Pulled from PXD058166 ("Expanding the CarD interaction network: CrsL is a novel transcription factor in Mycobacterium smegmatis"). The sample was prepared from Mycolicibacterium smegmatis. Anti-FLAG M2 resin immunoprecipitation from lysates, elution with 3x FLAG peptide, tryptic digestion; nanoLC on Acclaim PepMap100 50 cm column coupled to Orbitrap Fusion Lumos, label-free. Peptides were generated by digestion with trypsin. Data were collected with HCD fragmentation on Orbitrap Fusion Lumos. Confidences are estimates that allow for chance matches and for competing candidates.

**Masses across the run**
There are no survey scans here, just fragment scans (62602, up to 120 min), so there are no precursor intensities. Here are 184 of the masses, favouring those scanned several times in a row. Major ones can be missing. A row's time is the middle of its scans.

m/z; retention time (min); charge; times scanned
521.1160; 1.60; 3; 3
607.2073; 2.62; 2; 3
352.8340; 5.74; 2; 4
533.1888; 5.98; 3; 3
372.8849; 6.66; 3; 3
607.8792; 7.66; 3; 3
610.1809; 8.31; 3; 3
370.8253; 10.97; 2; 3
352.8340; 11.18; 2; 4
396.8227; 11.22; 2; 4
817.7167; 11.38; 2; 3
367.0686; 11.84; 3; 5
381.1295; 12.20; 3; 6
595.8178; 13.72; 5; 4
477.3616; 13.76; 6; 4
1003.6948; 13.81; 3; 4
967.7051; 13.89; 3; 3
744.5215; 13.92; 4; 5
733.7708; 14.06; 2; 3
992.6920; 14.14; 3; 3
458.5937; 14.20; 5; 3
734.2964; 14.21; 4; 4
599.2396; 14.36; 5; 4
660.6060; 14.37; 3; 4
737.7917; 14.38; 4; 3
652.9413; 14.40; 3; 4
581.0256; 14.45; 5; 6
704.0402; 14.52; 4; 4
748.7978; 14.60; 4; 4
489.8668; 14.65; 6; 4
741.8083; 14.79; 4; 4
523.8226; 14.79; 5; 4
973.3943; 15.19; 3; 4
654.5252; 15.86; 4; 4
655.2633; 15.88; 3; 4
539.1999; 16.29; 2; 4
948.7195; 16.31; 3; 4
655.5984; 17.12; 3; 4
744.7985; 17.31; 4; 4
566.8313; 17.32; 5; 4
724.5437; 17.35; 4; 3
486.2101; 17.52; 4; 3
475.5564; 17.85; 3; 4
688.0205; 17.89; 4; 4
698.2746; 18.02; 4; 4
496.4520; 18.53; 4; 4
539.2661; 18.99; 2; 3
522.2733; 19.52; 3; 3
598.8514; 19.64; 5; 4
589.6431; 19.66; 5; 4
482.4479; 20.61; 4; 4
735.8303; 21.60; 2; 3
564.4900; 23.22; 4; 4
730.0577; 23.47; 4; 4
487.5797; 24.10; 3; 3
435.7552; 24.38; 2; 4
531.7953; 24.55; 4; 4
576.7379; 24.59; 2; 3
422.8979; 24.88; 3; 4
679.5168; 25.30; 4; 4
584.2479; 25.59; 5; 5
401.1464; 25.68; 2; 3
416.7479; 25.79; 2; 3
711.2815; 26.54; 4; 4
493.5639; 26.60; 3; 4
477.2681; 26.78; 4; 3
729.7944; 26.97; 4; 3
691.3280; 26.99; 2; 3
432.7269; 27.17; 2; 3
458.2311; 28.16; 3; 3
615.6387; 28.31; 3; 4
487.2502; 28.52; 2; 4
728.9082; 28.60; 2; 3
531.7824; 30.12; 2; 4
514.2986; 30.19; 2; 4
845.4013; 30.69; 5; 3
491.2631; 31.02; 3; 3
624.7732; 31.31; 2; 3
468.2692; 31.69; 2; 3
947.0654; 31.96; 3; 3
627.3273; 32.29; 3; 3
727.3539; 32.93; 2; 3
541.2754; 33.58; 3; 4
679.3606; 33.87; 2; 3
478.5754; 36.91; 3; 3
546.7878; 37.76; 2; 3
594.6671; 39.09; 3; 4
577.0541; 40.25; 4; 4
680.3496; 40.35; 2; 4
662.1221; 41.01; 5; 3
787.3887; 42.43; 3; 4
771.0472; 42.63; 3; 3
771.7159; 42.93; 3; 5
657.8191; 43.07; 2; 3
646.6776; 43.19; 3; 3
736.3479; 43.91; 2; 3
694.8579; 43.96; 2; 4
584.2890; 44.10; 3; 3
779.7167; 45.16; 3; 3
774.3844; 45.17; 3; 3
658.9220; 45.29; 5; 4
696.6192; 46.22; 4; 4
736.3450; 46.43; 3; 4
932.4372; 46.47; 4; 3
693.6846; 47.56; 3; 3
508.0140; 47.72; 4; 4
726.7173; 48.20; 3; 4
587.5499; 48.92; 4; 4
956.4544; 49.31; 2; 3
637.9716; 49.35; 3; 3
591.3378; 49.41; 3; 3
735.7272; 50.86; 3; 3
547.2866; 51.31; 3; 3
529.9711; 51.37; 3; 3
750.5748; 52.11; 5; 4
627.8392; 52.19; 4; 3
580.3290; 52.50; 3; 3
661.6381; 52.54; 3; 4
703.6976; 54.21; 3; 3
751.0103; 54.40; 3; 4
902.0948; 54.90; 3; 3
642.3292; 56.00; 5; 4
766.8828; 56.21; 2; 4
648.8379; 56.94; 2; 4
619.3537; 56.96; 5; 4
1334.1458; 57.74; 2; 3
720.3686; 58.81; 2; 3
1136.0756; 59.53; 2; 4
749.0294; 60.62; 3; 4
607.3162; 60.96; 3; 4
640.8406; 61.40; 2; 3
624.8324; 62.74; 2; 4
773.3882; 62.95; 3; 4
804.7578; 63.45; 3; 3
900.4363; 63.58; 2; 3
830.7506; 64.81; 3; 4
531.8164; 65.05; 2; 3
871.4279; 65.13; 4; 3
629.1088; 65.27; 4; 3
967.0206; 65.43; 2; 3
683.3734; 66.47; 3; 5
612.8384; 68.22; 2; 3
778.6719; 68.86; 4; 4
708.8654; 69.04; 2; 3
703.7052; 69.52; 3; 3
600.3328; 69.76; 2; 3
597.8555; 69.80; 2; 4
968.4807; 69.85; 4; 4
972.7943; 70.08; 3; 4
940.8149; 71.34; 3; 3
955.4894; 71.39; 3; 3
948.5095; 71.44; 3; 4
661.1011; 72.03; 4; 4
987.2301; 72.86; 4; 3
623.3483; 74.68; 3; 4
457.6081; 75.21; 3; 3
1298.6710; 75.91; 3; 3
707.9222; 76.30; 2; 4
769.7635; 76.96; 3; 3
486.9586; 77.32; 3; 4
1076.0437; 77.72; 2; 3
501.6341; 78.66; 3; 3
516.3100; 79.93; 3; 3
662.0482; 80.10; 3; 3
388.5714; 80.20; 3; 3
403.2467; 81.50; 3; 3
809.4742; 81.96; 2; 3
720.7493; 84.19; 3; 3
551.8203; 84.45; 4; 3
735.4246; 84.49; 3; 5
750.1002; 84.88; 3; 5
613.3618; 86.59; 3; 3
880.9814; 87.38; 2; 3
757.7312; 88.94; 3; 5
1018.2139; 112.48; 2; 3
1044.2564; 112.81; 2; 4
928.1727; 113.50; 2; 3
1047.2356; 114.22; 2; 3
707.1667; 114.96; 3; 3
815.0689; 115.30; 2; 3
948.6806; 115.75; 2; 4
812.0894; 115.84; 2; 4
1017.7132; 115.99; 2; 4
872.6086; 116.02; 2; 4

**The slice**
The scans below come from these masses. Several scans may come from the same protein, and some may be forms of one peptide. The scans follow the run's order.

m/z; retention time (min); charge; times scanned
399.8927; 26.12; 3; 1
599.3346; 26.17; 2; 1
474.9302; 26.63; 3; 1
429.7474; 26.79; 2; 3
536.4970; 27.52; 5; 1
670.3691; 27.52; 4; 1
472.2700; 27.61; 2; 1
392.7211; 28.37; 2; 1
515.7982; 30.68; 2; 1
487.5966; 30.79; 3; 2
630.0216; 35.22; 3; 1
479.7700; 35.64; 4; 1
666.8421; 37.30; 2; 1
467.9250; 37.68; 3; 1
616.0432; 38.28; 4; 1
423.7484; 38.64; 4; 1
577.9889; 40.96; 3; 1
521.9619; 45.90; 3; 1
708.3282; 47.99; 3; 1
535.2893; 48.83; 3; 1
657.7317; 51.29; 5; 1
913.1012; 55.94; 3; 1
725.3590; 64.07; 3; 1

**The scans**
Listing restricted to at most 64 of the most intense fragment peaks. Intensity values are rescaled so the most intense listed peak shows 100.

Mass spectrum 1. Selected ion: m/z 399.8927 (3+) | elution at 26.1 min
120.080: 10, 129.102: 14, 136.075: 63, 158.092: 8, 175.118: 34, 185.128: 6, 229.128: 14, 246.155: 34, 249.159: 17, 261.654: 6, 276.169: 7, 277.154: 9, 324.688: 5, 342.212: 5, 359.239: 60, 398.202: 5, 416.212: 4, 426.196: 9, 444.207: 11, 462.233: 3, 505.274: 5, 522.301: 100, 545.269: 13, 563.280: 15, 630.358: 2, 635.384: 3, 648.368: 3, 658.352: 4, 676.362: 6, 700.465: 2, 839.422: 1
Fragment ions: {"522.301": "y4", "136.075": "imm Y", "359.239": "y3", "246.155": "y2", "175.118": "y1", "249.159": "IY-28 internal", "563.280": "b5", "229.128": "y2-17", "545.269": "b5-18", "120.080": "imm F", "277.154": "IY internal", "158.092": "y1-17", "276.169": "b2", "261.654": "y4(2+)", "676.362": "b6", "185.128": "LA internal", "505.274": "y4-17", "342.212": "y3-17", "658.352": "b6-18", "416.212": "KGET internal", "635.384": "y5", "462.233": "b4", "648.368": "a6", "839.422": "b7"}
Match: FKGETIYLAR [very high, 98%]
From: Cytochrome bc1 complex Rieske iron-sulfur subunit (qcrA, I7GD61)

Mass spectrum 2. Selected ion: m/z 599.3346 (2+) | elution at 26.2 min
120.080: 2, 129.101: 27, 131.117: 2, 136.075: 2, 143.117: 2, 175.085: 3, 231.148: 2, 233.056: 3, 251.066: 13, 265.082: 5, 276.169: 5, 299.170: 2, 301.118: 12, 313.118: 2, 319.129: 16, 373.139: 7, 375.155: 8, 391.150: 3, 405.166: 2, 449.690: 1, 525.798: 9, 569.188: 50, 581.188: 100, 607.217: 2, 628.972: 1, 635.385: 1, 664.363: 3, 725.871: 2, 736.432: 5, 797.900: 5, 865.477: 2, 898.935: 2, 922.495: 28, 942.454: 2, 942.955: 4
Fragment ions: {"922.495": "y8", "525.798": "y9(2+)", "736.432": "y6", "276.169": "b2", "136.075": "imm Y", "120.080": "imm F", "865.477": "y7", "635.385": "y5"}
Match: FKGETIYLAR [very high, 99%]
From: Cytochrome bc1 complex Rieske iron-sulfur subunit (qcrA, I7GD61)

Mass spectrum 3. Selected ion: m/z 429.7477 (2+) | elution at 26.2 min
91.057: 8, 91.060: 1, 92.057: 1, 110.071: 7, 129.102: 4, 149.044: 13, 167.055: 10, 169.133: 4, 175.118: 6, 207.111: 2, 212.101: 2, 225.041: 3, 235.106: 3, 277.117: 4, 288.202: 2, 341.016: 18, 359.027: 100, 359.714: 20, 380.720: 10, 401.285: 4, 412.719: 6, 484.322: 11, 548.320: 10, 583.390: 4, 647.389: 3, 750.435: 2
Fragment ions: {"484.322": "y4-64", "548.320": "y4", "175.118": "y1", "401.285": "y3", "583.390": "y5-64", "647.389": "y5", "212.101": "b2", "288.202": "y2"}
Match: NPVM[Oxidation]LIR [high, 90%]
From: Cytochrome bc1 complex Rieske iron-sulfur subunit (qcrA, I7GD61)

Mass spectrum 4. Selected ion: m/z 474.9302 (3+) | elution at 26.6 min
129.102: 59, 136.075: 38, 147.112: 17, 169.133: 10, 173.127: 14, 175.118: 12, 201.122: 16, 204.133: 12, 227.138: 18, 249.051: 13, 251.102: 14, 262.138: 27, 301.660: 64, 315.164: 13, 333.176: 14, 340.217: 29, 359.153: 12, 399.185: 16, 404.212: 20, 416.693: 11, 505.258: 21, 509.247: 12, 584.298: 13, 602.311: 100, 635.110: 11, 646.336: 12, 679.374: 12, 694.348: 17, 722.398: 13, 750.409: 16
Fragment ions: {"602.311": "y6", "301.660": "y6(2+)", "129.102": "y1-18", "505.258": "y5", "404.212": "y4", "147.112": "y1", "399.185": "PTAE internal", "333.176": "y3", "584.298": "y6-18", "315.164": "y3-18", "722.398": "b6", "204.133": "y2", "359.153": "TAEG internal", "509.247": "b4-17"}
Match: NPWKPVVPTAEGK [very high, 99%]
From: Cytochrome bc1 complex Rieske iron-sulfur subunit (qcrA, I7GD61)

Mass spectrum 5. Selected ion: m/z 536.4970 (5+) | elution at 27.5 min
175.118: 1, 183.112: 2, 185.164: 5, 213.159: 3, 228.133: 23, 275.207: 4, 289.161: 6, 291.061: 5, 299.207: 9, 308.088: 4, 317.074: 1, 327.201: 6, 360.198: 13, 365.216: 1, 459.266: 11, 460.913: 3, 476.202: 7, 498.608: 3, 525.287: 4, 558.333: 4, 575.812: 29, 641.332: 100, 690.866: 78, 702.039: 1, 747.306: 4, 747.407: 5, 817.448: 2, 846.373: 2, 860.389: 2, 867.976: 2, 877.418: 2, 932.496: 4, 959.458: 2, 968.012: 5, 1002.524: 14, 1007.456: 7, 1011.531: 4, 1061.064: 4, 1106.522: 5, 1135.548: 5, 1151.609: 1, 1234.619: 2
Fragment ions: {"1002.524": "b19-18(2+)", "360.198": "y4", "459.266": "y5", "289.161": "y3", "968.012": "b18(2+)", "1061.064": "b20(2+)", "932.496": "b17(2+)", "1011.531": "b19(2+)", "558.333": "y6", "817.448": "b15(2+)", "867.976": "b16(2+)", "175.118": "y1", "1151.609": "b22-17(2+)"}
Match: ITKREPAVAGDRPELTEASVVVAGGR [high, 90%]
From: Electron transfer flavoprotein alpha-subunit (etfA, I7FZT6)

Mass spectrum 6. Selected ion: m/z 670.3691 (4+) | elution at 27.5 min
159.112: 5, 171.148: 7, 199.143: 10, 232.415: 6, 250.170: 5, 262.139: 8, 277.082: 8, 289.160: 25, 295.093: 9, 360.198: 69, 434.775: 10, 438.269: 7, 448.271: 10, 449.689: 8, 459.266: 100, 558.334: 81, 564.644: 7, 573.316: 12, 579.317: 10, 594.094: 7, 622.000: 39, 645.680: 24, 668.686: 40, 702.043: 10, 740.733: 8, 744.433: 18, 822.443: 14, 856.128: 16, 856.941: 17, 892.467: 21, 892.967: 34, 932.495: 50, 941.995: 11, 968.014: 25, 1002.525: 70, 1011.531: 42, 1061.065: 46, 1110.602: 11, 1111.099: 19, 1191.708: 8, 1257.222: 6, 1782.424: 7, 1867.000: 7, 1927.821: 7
The same neutral mass as scan 5, in a different charge state and at about the same time. Recurring here: that scan's b17(2+), b18(2+), b19(2+), b20(2+), y3, y4, y5 and y6.
Fragment ions: {"459.266": "y5", "558.334": "y6", "1002.525": "b19-18(2+)", "360.198": "y4", "932.495": "b17(2+)", "1061.065": "b20(2+)", "1011.531": "b19(2+)", "622.000": "b17(3+)", "892.967": "y18(2+) 13C", "968.014": "b18(2+)", "289.160": "y3", "645.680": "b18(3+)", "892.467": "y18(2+)", "1111.099": "b21(2+) 13C", "744.433": "y8", "856.941": "y17(2+)", "1110.602": "b21(2+)", "941.995": "y19(2+)", "448.271": "b8(2+)", "199.143": "VV internal", "740.733": "b21(3+)", "171.148": "VV-28 internal", "250.170": "b4(2+)"}
Match: ITKREPAVAGDRPELTEASVVVAGGR [high, 90%]
From: Electron transfer flavoprotein alpha-subunit (etfA, I7FZT6)

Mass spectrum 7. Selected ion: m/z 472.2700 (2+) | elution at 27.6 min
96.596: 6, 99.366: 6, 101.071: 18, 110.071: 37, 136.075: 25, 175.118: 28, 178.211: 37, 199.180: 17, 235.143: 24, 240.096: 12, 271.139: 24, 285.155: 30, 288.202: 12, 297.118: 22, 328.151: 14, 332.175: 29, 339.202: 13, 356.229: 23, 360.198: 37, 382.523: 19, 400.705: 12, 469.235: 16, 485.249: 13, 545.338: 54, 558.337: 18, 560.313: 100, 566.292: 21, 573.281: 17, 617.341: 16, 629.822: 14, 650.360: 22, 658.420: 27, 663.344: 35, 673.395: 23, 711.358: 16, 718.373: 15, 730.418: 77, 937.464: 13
Fragment ions: {"560.313": "y5", "730.418": "y7", "360.198": "y3", "175.118": "y1", "271.139": "b4", "673.395": "y6", "101.071": "imm Q"}
Match: GGVGLSLGQR [very high, 99%]
From: Transmembrane ATP-binding protein ABC transporter cydD (cydD, I7FLK3)

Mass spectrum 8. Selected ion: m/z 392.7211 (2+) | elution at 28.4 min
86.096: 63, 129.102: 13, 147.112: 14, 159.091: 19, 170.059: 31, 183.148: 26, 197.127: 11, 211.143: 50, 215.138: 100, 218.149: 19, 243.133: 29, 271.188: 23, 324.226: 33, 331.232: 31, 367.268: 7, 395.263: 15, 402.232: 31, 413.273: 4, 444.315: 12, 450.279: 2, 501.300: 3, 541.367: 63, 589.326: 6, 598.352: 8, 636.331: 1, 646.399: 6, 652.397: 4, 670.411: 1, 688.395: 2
Fragment ions: {"402.232": "y4", "159.091": "imm W", "147.112": "y1", "129.102": "y1-18", "598.352": "y6", "501.300": "y5"}
Match: WPVPGTK [high, 90%]
From: Cytochrome bc1 complex Rieske iron-sulfur subunit (qcrA, I7GD61)

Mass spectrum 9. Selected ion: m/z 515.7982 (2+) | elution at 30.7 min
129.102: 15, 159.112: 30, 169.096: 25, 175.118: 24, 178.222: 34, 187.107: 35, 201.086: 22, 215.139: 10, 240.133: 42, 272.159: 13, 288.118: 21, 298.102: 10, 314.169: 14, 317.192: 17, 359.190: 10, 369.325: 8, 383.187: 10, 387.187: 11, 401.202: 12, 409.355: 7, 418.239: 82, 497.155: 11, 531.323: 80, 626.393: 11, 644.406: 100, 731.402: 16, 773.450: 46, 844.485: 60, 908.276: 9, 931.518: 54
Fragment ions: {"644.406": "y6", "418.239": "y4", "531.323": "y5", "844.485": "y8", "931.518": "y9", "773.450": "y7", "240.133": "b3-18", "187.107": "b2", "159.112": "a2", "169.096": "b2-18", "175.118": "y1", "201.086": "AE internal", "288.118": "SAE internal", "317.192": "y3", "314.169": "AEL internal", "401.202": "SAEL internal", "387.187": "b4", "626.393": "y6-18", "359.190": "a4", "215.139": "LT internal"}
Match: VSAELLTAAR [very high, 99%]
From: Electron transfer flavoprotein alpha-subunit (etfA, I7FZT6)

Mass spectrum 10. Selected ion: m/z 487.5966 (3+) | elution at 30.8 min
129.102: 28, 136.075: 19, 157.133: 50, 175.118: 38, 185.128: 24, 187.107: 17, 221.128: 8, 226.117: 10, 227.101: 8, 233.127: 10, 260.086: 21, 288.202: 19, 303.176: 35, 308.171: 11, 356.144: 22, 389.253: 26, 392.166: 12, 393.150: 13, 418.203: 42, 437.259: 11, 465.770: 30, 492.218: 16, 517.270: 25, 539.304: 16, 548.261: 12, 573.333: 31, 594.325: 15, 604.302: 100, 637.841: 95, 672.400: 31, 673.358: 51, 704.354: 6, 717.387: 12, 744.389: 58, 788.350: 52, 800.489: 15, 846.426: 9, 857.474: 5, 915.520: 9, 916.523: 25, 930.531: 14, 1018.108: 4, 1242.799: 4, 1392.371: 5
Fragment ions: {"604.302": "y5", "744.389": "b6", "418.203": "y3", "175.118": "y1", "389.253": "b3", "517.270": "y4", "356.144": "PEE internal", "717.387": "y6", "846.426": "y7", "857.474": "b7"}
Match: KFIPEEISVQDR [very high, 99%]
From: Cytochrome bc1 complex Rieske iron-sulfur subunit (qcrA, I7GD61)

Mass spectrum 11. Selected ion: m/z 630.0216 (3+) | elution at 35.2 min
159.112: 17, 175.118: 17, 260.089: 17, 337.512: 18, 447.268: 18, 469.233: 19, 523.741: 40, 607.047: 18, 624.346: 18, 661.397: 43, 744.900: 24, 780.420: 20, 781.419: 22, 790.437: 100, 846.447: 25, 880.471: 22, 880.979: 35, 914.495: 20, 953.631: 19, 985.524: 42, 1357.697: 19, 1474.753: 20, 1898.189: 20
Fragment ions: {"790.437": "y7", "661.397": "y6", "985.524": "b10", "880.979": "y17(2+) 13C", "744.900": "y14(2+)", "880.471": "y17(2+)", "780.420": "y15(2+)", "914.495": "b9", "624.346": "p-17(3+)", "175.118": "y1"}
Match: KTVAANLTDALEGSTLKR [high, 90%]
From: Cytochrome bc1 complex Rieske iron-sulfur subunit (qcrA, I7GD61)

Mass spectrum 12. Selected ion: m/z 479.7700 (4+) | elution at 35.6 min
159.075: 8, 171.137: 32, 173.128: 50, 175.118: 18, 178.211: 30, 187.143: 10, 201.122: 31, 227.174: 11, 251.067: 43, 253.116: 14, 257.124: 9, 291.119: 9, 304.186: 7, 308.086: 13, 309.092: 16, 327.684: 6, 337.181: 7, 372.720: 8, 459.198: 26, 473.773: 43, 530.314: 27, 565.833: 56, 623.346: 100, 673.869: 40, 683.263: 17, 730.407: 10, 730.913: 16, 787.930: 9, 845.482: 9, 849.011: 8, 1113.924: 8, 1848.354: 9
Fragment ions: {"623.346": "y11(2+)", "565.833": "y10(2+)", "173.128": "a2", "473.773": "y8(2+)", "673.869": "y12(2+)", "201.122": "b2", "530.314": "y9(2+)", "175.118": "y1", "730.913": "y13(2+) 13C", "730.407": "y13(2+)", "257.124": "AAN internal"}
Match: TVAANLTDALEGSTLKRR [high, 90%]
From: Cytochrome bc1 complex Rieske iron-sulfur subunit (qcrA, I7GD61)

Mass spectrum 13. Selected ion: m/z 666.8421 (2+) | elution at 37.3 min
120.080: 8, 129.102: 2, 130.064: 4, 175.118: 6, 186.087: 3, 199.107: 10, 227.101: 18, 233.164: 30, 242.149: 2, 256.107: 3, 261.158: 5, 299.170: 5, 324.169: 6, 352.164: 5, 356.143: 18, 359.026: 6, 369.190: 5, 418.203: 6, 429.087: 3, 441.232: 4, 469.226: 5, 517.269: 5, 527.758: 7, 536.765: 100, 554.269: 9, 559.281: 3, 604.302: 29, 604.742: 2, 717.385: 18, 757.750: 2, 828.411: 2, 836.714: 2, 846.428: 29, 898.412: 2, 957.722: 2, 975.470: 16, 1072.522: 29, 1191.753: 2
Against scan 10, the neutral mass is about 128.10 Da lighter. The peaks in common include that scan's y1, y3, y4, y5, y6 and y7. Shifted by that mass: scan 10's b3 to 261.158 (b2 here).
Fragment ions: {"536.765": "y9(2+)", "233.164": "a2", "604.302": "y5", "1072.522": "y9", "846.428": "y7", "356.143": "PEE internal", "717.385": "y6", "227.101": "PE internal", "975.470": "y8", "199.107": "PE-28 internal", "120.080": "imm F", "527.758": "y9-18(2+)", "175.118": "y1", "418.203": "y3", "261.158": "b2", "517.269": "y4", "469.226": "IPEE internal", "828.411": "y7-18"}
Match: FIPEEISVQDR [very high, 99%]
From: Cytochrome bc1 complex Rieske iron-sulfur subunit (qcrA, I7GD61)

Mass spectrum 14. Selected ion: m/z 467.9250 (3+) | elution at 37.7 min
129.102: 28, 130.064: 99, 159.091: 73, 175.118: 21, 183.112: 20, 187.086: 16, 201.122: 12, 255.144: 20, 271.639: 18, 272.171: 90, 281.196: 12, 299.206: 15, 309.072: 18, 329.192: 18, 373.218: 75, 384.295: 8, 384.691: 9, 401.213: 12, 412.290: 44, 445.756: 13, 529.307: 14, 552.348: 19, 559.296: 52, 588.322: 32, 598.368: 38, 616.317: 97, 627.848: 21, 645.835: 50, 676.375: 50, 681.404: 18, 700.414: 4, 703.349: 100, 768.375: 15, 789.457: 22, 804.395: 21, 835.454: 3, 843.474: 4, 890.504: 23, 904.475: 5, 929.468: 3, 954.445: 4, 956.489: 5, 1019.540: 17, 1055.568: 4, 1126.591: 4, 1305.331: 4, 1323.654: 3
Fragment ions: {"703.349": "y6", "616.317": "y5", "272.171": "y2", "373.218": "y3", "159.091": "imm W", "559.296": "y4", "412.290": "b4", "598.368": "b5", "175.118": "y1", "804.395": "y7", "255.144": "y2-17", "183.112": "b2-17", "681.404": "b6-18", "271.639": "y4-17(2+)", "299.206": "b3", "281.196": "b3-18", "384.295": "a4", "843.474": "b8"}
Match: KAVLWTSGWTPR [very high, 99%]
From: Cytochrome bc1 complex Rieske iron-sulfur subunit (qcrA, I7GD61)
Probable second peptide in the scan: IDGVETIFKEPR/3 at m/z 468.59, with y3 401.213, y4 529.307, y5 676.375, y6 789.457, y7 890.504

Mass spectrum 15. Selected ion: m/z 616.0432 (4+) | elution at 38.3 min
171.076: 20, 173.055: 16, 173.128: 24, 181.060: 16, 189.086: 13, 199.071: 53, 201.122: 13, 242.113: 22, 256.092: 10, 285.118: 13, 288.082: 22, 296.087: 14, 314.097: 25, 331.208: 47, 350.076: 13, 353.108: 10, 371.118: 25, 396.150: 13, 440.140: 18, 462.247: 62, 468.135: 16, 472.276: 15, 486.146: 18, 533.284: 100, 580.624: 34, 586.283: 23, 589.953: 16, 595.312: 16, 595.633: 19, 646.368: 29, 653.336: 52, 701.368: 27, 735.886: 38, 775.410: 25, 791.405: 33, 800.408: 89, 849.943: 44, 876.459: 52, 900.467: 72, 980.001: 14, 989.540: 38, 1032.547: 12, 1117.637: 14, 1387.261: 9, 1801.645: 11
Fragment ions: {"533.284": "y5", "800.408": "y14(2+)", "900.467": "y16(2+)", "462.247": "y4", "199.071": "b2-18", "653.336": "y18(3+)", "876.459": "y8", "331.208": "y3", "849.943": "y15(2+)", "989.540": "y9", "735.886": "y13(2+)", "791.405": "y14-18(2+)", "646.368": "y6", "371.118": "b4-18", "775.410": "y7", "314.097": "b3-18", "173.128": "TV-28 internal", "288.082": "DGD internal", "486.146": "b5-18", "173.055": "DG internal", "472.276": "KLTE internal", "1117.637": "y10", "189.086": "a2", "201.122": "TV internal"}
Match: ESDGDGTTVESEHKLTEIAMGVR [very high, 99%]
From: Cytochrome bc1 complex Rieske iron-sulfur subunit (qcrA, I7GD61)

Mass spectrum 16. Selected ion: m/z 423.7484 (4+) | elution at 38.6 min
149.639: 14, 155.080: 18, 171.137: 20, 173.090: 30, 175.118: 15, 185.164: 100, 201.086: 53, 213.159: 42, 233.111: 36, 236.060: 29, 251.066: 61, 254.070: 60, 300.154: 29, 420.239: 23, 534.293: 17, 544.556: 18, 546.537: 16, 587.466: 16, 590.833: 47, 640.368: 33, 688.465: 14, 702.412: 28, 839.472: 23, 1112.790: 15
Fragment ions: {"201.086": "b2", "590.833": "y11(2+)", "640.368": "y12(2+)", "173.090": "a2", "300.154": "b3", "702.412": "y7", "839.472": "y8", "420.239": "y8(2+)", "534.293": "y10(2+)"}
Match: AEVLVLVEHADGALKK [high, 90%]
From: Electron transfer flavoprotein alpha-subunit (etfA, I7FZT6)

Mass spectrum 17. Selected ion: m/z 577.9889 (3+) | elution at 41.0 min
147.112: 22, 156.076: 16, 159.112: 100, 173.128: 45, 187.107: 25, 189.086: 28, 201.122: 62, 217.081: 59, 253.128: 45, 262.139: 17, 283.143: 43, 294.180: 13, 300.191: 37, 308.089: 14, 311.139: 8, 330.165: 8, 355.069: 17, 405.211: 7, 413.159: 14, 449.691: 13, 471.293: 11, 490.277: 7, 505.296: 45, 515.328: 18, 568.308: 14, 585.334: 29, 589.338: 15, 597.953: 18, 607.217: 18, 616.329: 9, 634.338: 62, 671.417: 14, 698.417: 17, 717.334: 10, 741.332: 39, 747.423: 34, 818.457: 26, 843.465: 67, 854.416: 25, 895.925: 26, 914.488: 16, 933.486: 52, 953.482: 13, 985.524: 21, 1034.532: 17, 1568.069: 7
Compared with scan 11, this peptide measures about 156.10 Da lighter. The peaks in common include scan 11's b9 and b10. Moved by the same mass: that scan's y6 to 505.296 (y5 here), y7 to 634.338 (y6 here).
Fragment ions: {"634.338": "y6", "933.486": "y9", "505.296": "y5", "747.423": "y7", "585.334": "b6", "818.457": "y8", "147.112": "y1", "985.524": "b10", "698.417": "b7", "1034.532": "y10", "914.488": "b9", "568.308": "b6-17", "471.293": "b5", "616.329": "y6-18", "330.165": "LTD internal"}
Match: KTVAANLTDALEGSTLK [very high, 99%]
From: Cytochrome bc1 complex Rieske iron-sulfur subunit (qcrA, I7GD61)

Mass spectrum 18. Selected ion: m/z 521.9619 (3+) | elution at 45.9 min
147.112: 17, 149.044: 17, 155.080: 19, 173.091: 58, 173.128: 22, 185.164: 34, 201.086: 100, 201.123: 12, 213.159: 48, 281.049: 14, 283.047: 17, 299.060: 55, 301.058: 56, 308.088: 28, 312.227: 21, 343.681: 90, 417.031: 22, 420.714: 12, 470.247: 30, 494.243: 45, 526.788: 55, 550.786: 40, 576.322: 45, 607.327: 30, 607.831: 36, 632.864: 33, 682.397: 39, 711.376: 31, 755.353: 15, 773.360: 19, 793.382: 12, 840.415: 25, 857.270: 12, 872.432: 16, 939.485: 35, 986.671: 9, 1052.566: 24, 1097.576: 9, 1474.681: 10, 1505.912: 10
Compared with scan 16, the neutral mass is about 128.10 Da lighter. Recurring here: scan 16's b2. Moved by the same mass, divided by the ion's charge: scan 16's y8 to 711.376 (y7 here), y10(2+) to 470.247 (y9(2+) here), y11(2+) to 526.788 (y10(2+) here), y12(2+) to 576.322 (y11(2+) here).
Fragment ions: {"201.086": "b2", "173.091": "a2", "526.788": "y10(2+)", "213.159": "VL internal", "576.322": "y11(2+)", "682.397": "y13(2+)", "939.485": "y9", "185.164": "VL-28 internal", "632.864": "y12(2+)", "711.376": "y7", "470.247": "y9(2+)", "840.415": "y8", "1052.566": "y10", "312.227": "VLV internal", "147.112": "y1", "420.714": "y8(2+)"}
Match: AEVLVLVEHADGALK [very high, 99%]
From: Electron transfer flavoprotein alpha-subunit (etfA, I7FZT6)

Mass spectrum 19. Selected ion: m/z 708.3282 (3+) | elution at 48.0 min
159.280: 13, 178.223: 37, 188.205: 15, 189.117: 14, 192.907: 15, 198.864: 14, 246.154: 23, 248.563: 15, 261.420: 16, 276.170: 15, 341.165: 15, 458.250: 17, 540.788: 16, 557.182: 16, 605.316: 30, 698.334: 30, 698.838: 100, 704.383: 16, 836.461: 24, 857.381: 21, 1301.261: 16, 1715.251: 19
Fragment ions: {"605.316": "y4", "857.381": "b7", "458.250": "y3", "704.383": "y5"}
Match: MRPEDIDAGGM[Oxidation]ETVFPWR [low, 60%]
From: Cytochrome bc1 complex Rieske iron-sulfur subunit (qcrA, I7GD61), if the peptide is right

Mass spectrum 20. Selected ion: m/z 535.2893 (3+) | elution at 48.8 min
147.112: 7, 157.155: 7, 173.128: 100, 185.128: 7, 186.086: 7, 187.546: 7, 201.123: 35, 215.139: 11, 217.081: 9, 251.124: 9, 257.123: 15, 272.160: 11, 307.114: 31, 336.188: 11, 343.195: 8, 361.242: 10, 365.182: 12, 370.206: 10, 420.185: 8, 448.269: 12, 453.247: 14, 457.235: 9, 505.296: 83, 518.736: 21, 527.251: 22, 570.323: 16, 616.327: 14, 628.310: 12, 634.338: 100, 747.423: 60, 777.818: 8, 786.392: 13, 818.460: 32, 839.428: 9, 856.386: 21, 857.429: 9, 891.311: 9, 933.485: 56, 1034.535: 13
Relative to scan 17, the neutral mass is about 128.10 Da lighter. The peaks in common include that scan's y1, y5, y6, y7, y8, y9 and y10. Moved by the same mass: that scan's b5 to 343.195 (b4 here), b6 to 457.235 (b5 here), b7 to 570.323 (b6 here), b9 to 786.392 (b8 here), b10 to 857.429 (b9 here).
Fragment ions: {"634.338": "y6", "173.128": "a2", "505.296": "y5", "747.423": "y7", "933.485": "y9", "201.123": "b2", "818.460": "y8", "570.323": "b6", "257.123": "AAN internal", "616.327": "y6-18", "786.392": "b8", "1034.535": "y10", "448.269": "y4", "272.160": "b3", "215.139": "LT internal", "370.206": "AANL internal", "361.242": "y3", "217.081": "TD internal", "839.428": "b9-18", "457.235": "b5", "857.429": "b9", "343.195": "b4", "147.112": "y1", "185.128": "AL internal", "186.086": "AN internal"}
Match: TVAANLTDALEGSTLK [very high, 99%]
From: Cytochrome bc1 complex Rieske iron-sulfur subunit (qcrA, I7GD61)

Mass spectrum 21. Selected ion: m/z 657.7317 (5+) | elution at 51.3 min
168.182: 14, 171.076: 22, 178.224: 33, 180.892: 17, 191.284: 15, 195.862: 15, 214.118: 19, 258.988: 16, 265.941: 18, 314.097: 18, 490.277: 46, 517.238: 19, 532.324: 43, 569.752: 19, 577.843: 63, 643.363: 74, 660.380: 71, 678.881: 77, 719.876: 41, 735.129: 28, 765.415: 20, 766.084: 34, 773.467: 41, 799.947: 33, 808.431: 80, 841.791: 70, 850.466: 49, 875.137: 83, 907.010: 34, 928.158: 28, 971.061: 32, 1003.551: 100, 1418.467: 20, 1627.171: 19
Fragment ions: {"875.137": "y23(3+)", "808.431": "y21(3+)", "678.881": "y12(2+)", "643.363": "y11(2+)", "577.843": "y10(2+)", "850.466": "y15(2+)", "532.324": "y4", "907.010": "y16(2+)", "799.947": "y14(2+)", "971.061": "y17(2+)", "765.415": "y20(3+)", "314.097": "b3-18"}
Match: ESDGDGTTVESEHKLTEIAMGVRNPVMLIR [high, 90%]
From: Cytochrome bc1 complex Rieske iron-sulfur subunit (qcrA, I7GD61)
Probable second peptide in the scan: AAAVTELGLPAFR/2 at m/z 658.37, with b3 214.118, y4 490.277, y6 660.380, y7 773.467, y9 1003.551

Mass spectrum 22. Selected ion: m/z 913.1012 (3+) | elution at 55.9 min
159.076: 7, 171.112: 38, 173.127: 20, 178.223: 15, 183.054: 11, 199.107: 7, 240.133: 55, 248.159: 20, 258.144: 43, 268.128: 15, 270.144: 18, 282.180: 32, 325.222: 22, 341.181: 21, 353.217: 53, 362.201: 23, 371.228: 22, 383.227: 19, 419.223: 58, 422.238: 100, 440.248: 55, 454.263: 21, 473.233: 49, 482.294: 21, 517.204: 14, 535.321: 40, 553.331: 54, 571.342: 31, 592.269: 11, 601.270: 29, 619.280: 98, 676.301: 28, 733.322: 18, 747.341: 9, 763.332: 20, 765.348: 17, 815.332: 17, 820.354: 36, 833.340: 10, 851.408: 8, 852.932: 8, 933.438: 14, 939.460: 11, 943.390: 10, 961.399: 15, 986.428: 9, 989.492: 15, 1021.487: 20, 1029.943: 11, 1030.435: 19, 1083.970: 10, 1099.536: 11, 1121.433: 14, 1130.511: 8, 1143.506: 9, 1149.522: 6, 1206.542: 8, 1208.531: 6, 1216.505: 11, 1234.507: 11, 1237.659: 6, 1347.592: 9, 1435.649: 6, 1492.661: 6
Fragment ions: none made
Match: no confident match

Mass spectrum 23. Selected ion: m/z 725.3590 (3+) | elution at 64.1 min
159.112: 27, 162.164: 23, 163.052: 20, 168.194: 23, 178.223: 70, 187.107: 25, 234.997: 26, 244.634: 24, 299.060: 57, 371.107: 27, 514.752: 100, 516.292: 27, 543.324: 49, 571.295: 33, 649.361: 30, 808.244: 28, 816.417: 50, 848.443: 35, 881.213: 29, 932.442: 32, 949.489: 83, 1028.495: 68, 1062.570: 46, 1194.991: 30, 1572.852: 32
Fragment ions: {"514.752": "y10(2+)", "1028.495": "y10", "816.417": "y8", "543.324": "y5", "571.295": "y11(2+)", "159.112": "a2", "187.107": "b2"}
Match: SVGFDEVLGELPDGSETPLGR [high, 90%]
From: Transmembrane ATP-binding protein ABC transporter cydD (cydD, I7FLK3)

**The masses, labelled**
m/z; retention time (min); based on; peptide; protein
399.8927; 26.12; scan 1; FKGETIYLAR; qcrA
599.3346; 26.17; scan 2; FKGETIYLAR; qcrA
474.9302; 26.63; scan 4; NPWKPVVPTAEGK; qcrA
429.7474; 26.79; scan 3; NPVM[Oxidation]LIR; qcrA
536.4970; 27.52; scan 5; ITKREPAVAGDRPELTEASVVVAGGR; etfA
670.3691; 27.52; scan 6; ITKREPAVAGDRPELTEASVVVAGGR; etfA
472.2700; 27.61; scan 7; GGVGLSLGQR; cydD
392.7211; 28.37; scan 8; WPVPGTK; qcrA
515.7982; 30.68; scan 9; VSAELLTAAR; etfA
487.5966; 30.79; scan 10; KFIPEEISVQDR; qcrA
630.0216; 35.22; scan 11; KTVAANLTDALEGSTLKR; qcrA
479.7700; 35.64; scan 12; TVAANLTDALEGSTLKRR; qcrA
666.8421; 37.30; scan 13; FIPEEISVQDR; qcrA
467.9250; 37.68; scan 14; KAVLWTSGWTPR; qcrA
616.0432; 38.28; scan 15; ESDGDGTTVESEHKLTEIAMGVR; qcrA
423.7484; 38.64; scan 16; AEVLVLVEHADGALKK; etfA
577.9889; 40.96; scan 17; KTVAANLTDALEGSTLK; qcrA
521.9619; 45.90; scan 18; AEVLVLVEHADGALK; etfA
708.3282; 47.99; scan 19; MRPEDIDAGGM[Oxidation]ETVFPWR (uncertain); qcrA, if the peptide is right
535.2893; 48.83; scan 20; TVAANLTDALEGSTLK; qcrA
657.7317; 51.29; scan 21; ESDGDGTTVESEHKLTEIAMGVRNPVMLIR; qcrA
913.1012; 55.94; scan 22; unknown; -
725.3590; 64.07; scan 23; SVGFDEVLGELPDGSETPLGR; cydD

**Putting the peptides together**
- Scans 1, 2, 3, 4, 8, 10, 11, 12, 13, 14, 15, 17, 20 and 21: 13 peptides of Cytochrome bc1 complex Rieske iron-sulfur subunit (qcrA, I7GD61). These scans cover residues 74-80, 153-164, 175-193, 222-256 and 287-316 of its 421 residues. Scan 19 may belong here too.
- Scans 5, 6, 9, 16 and 18: 4 peptides of Electron transfer flavoprotein alpha-subunit (etfA, I7FZT6). These scans cover residues 2-27 and 181-206 of its 318 residues.
- Scans 7 and 23: 2 peptides of Transmembrane ATP-binding protein ABC transporter cydD (cydD, I7FLK3). These scans cover residues 406-436 of its 509 residues.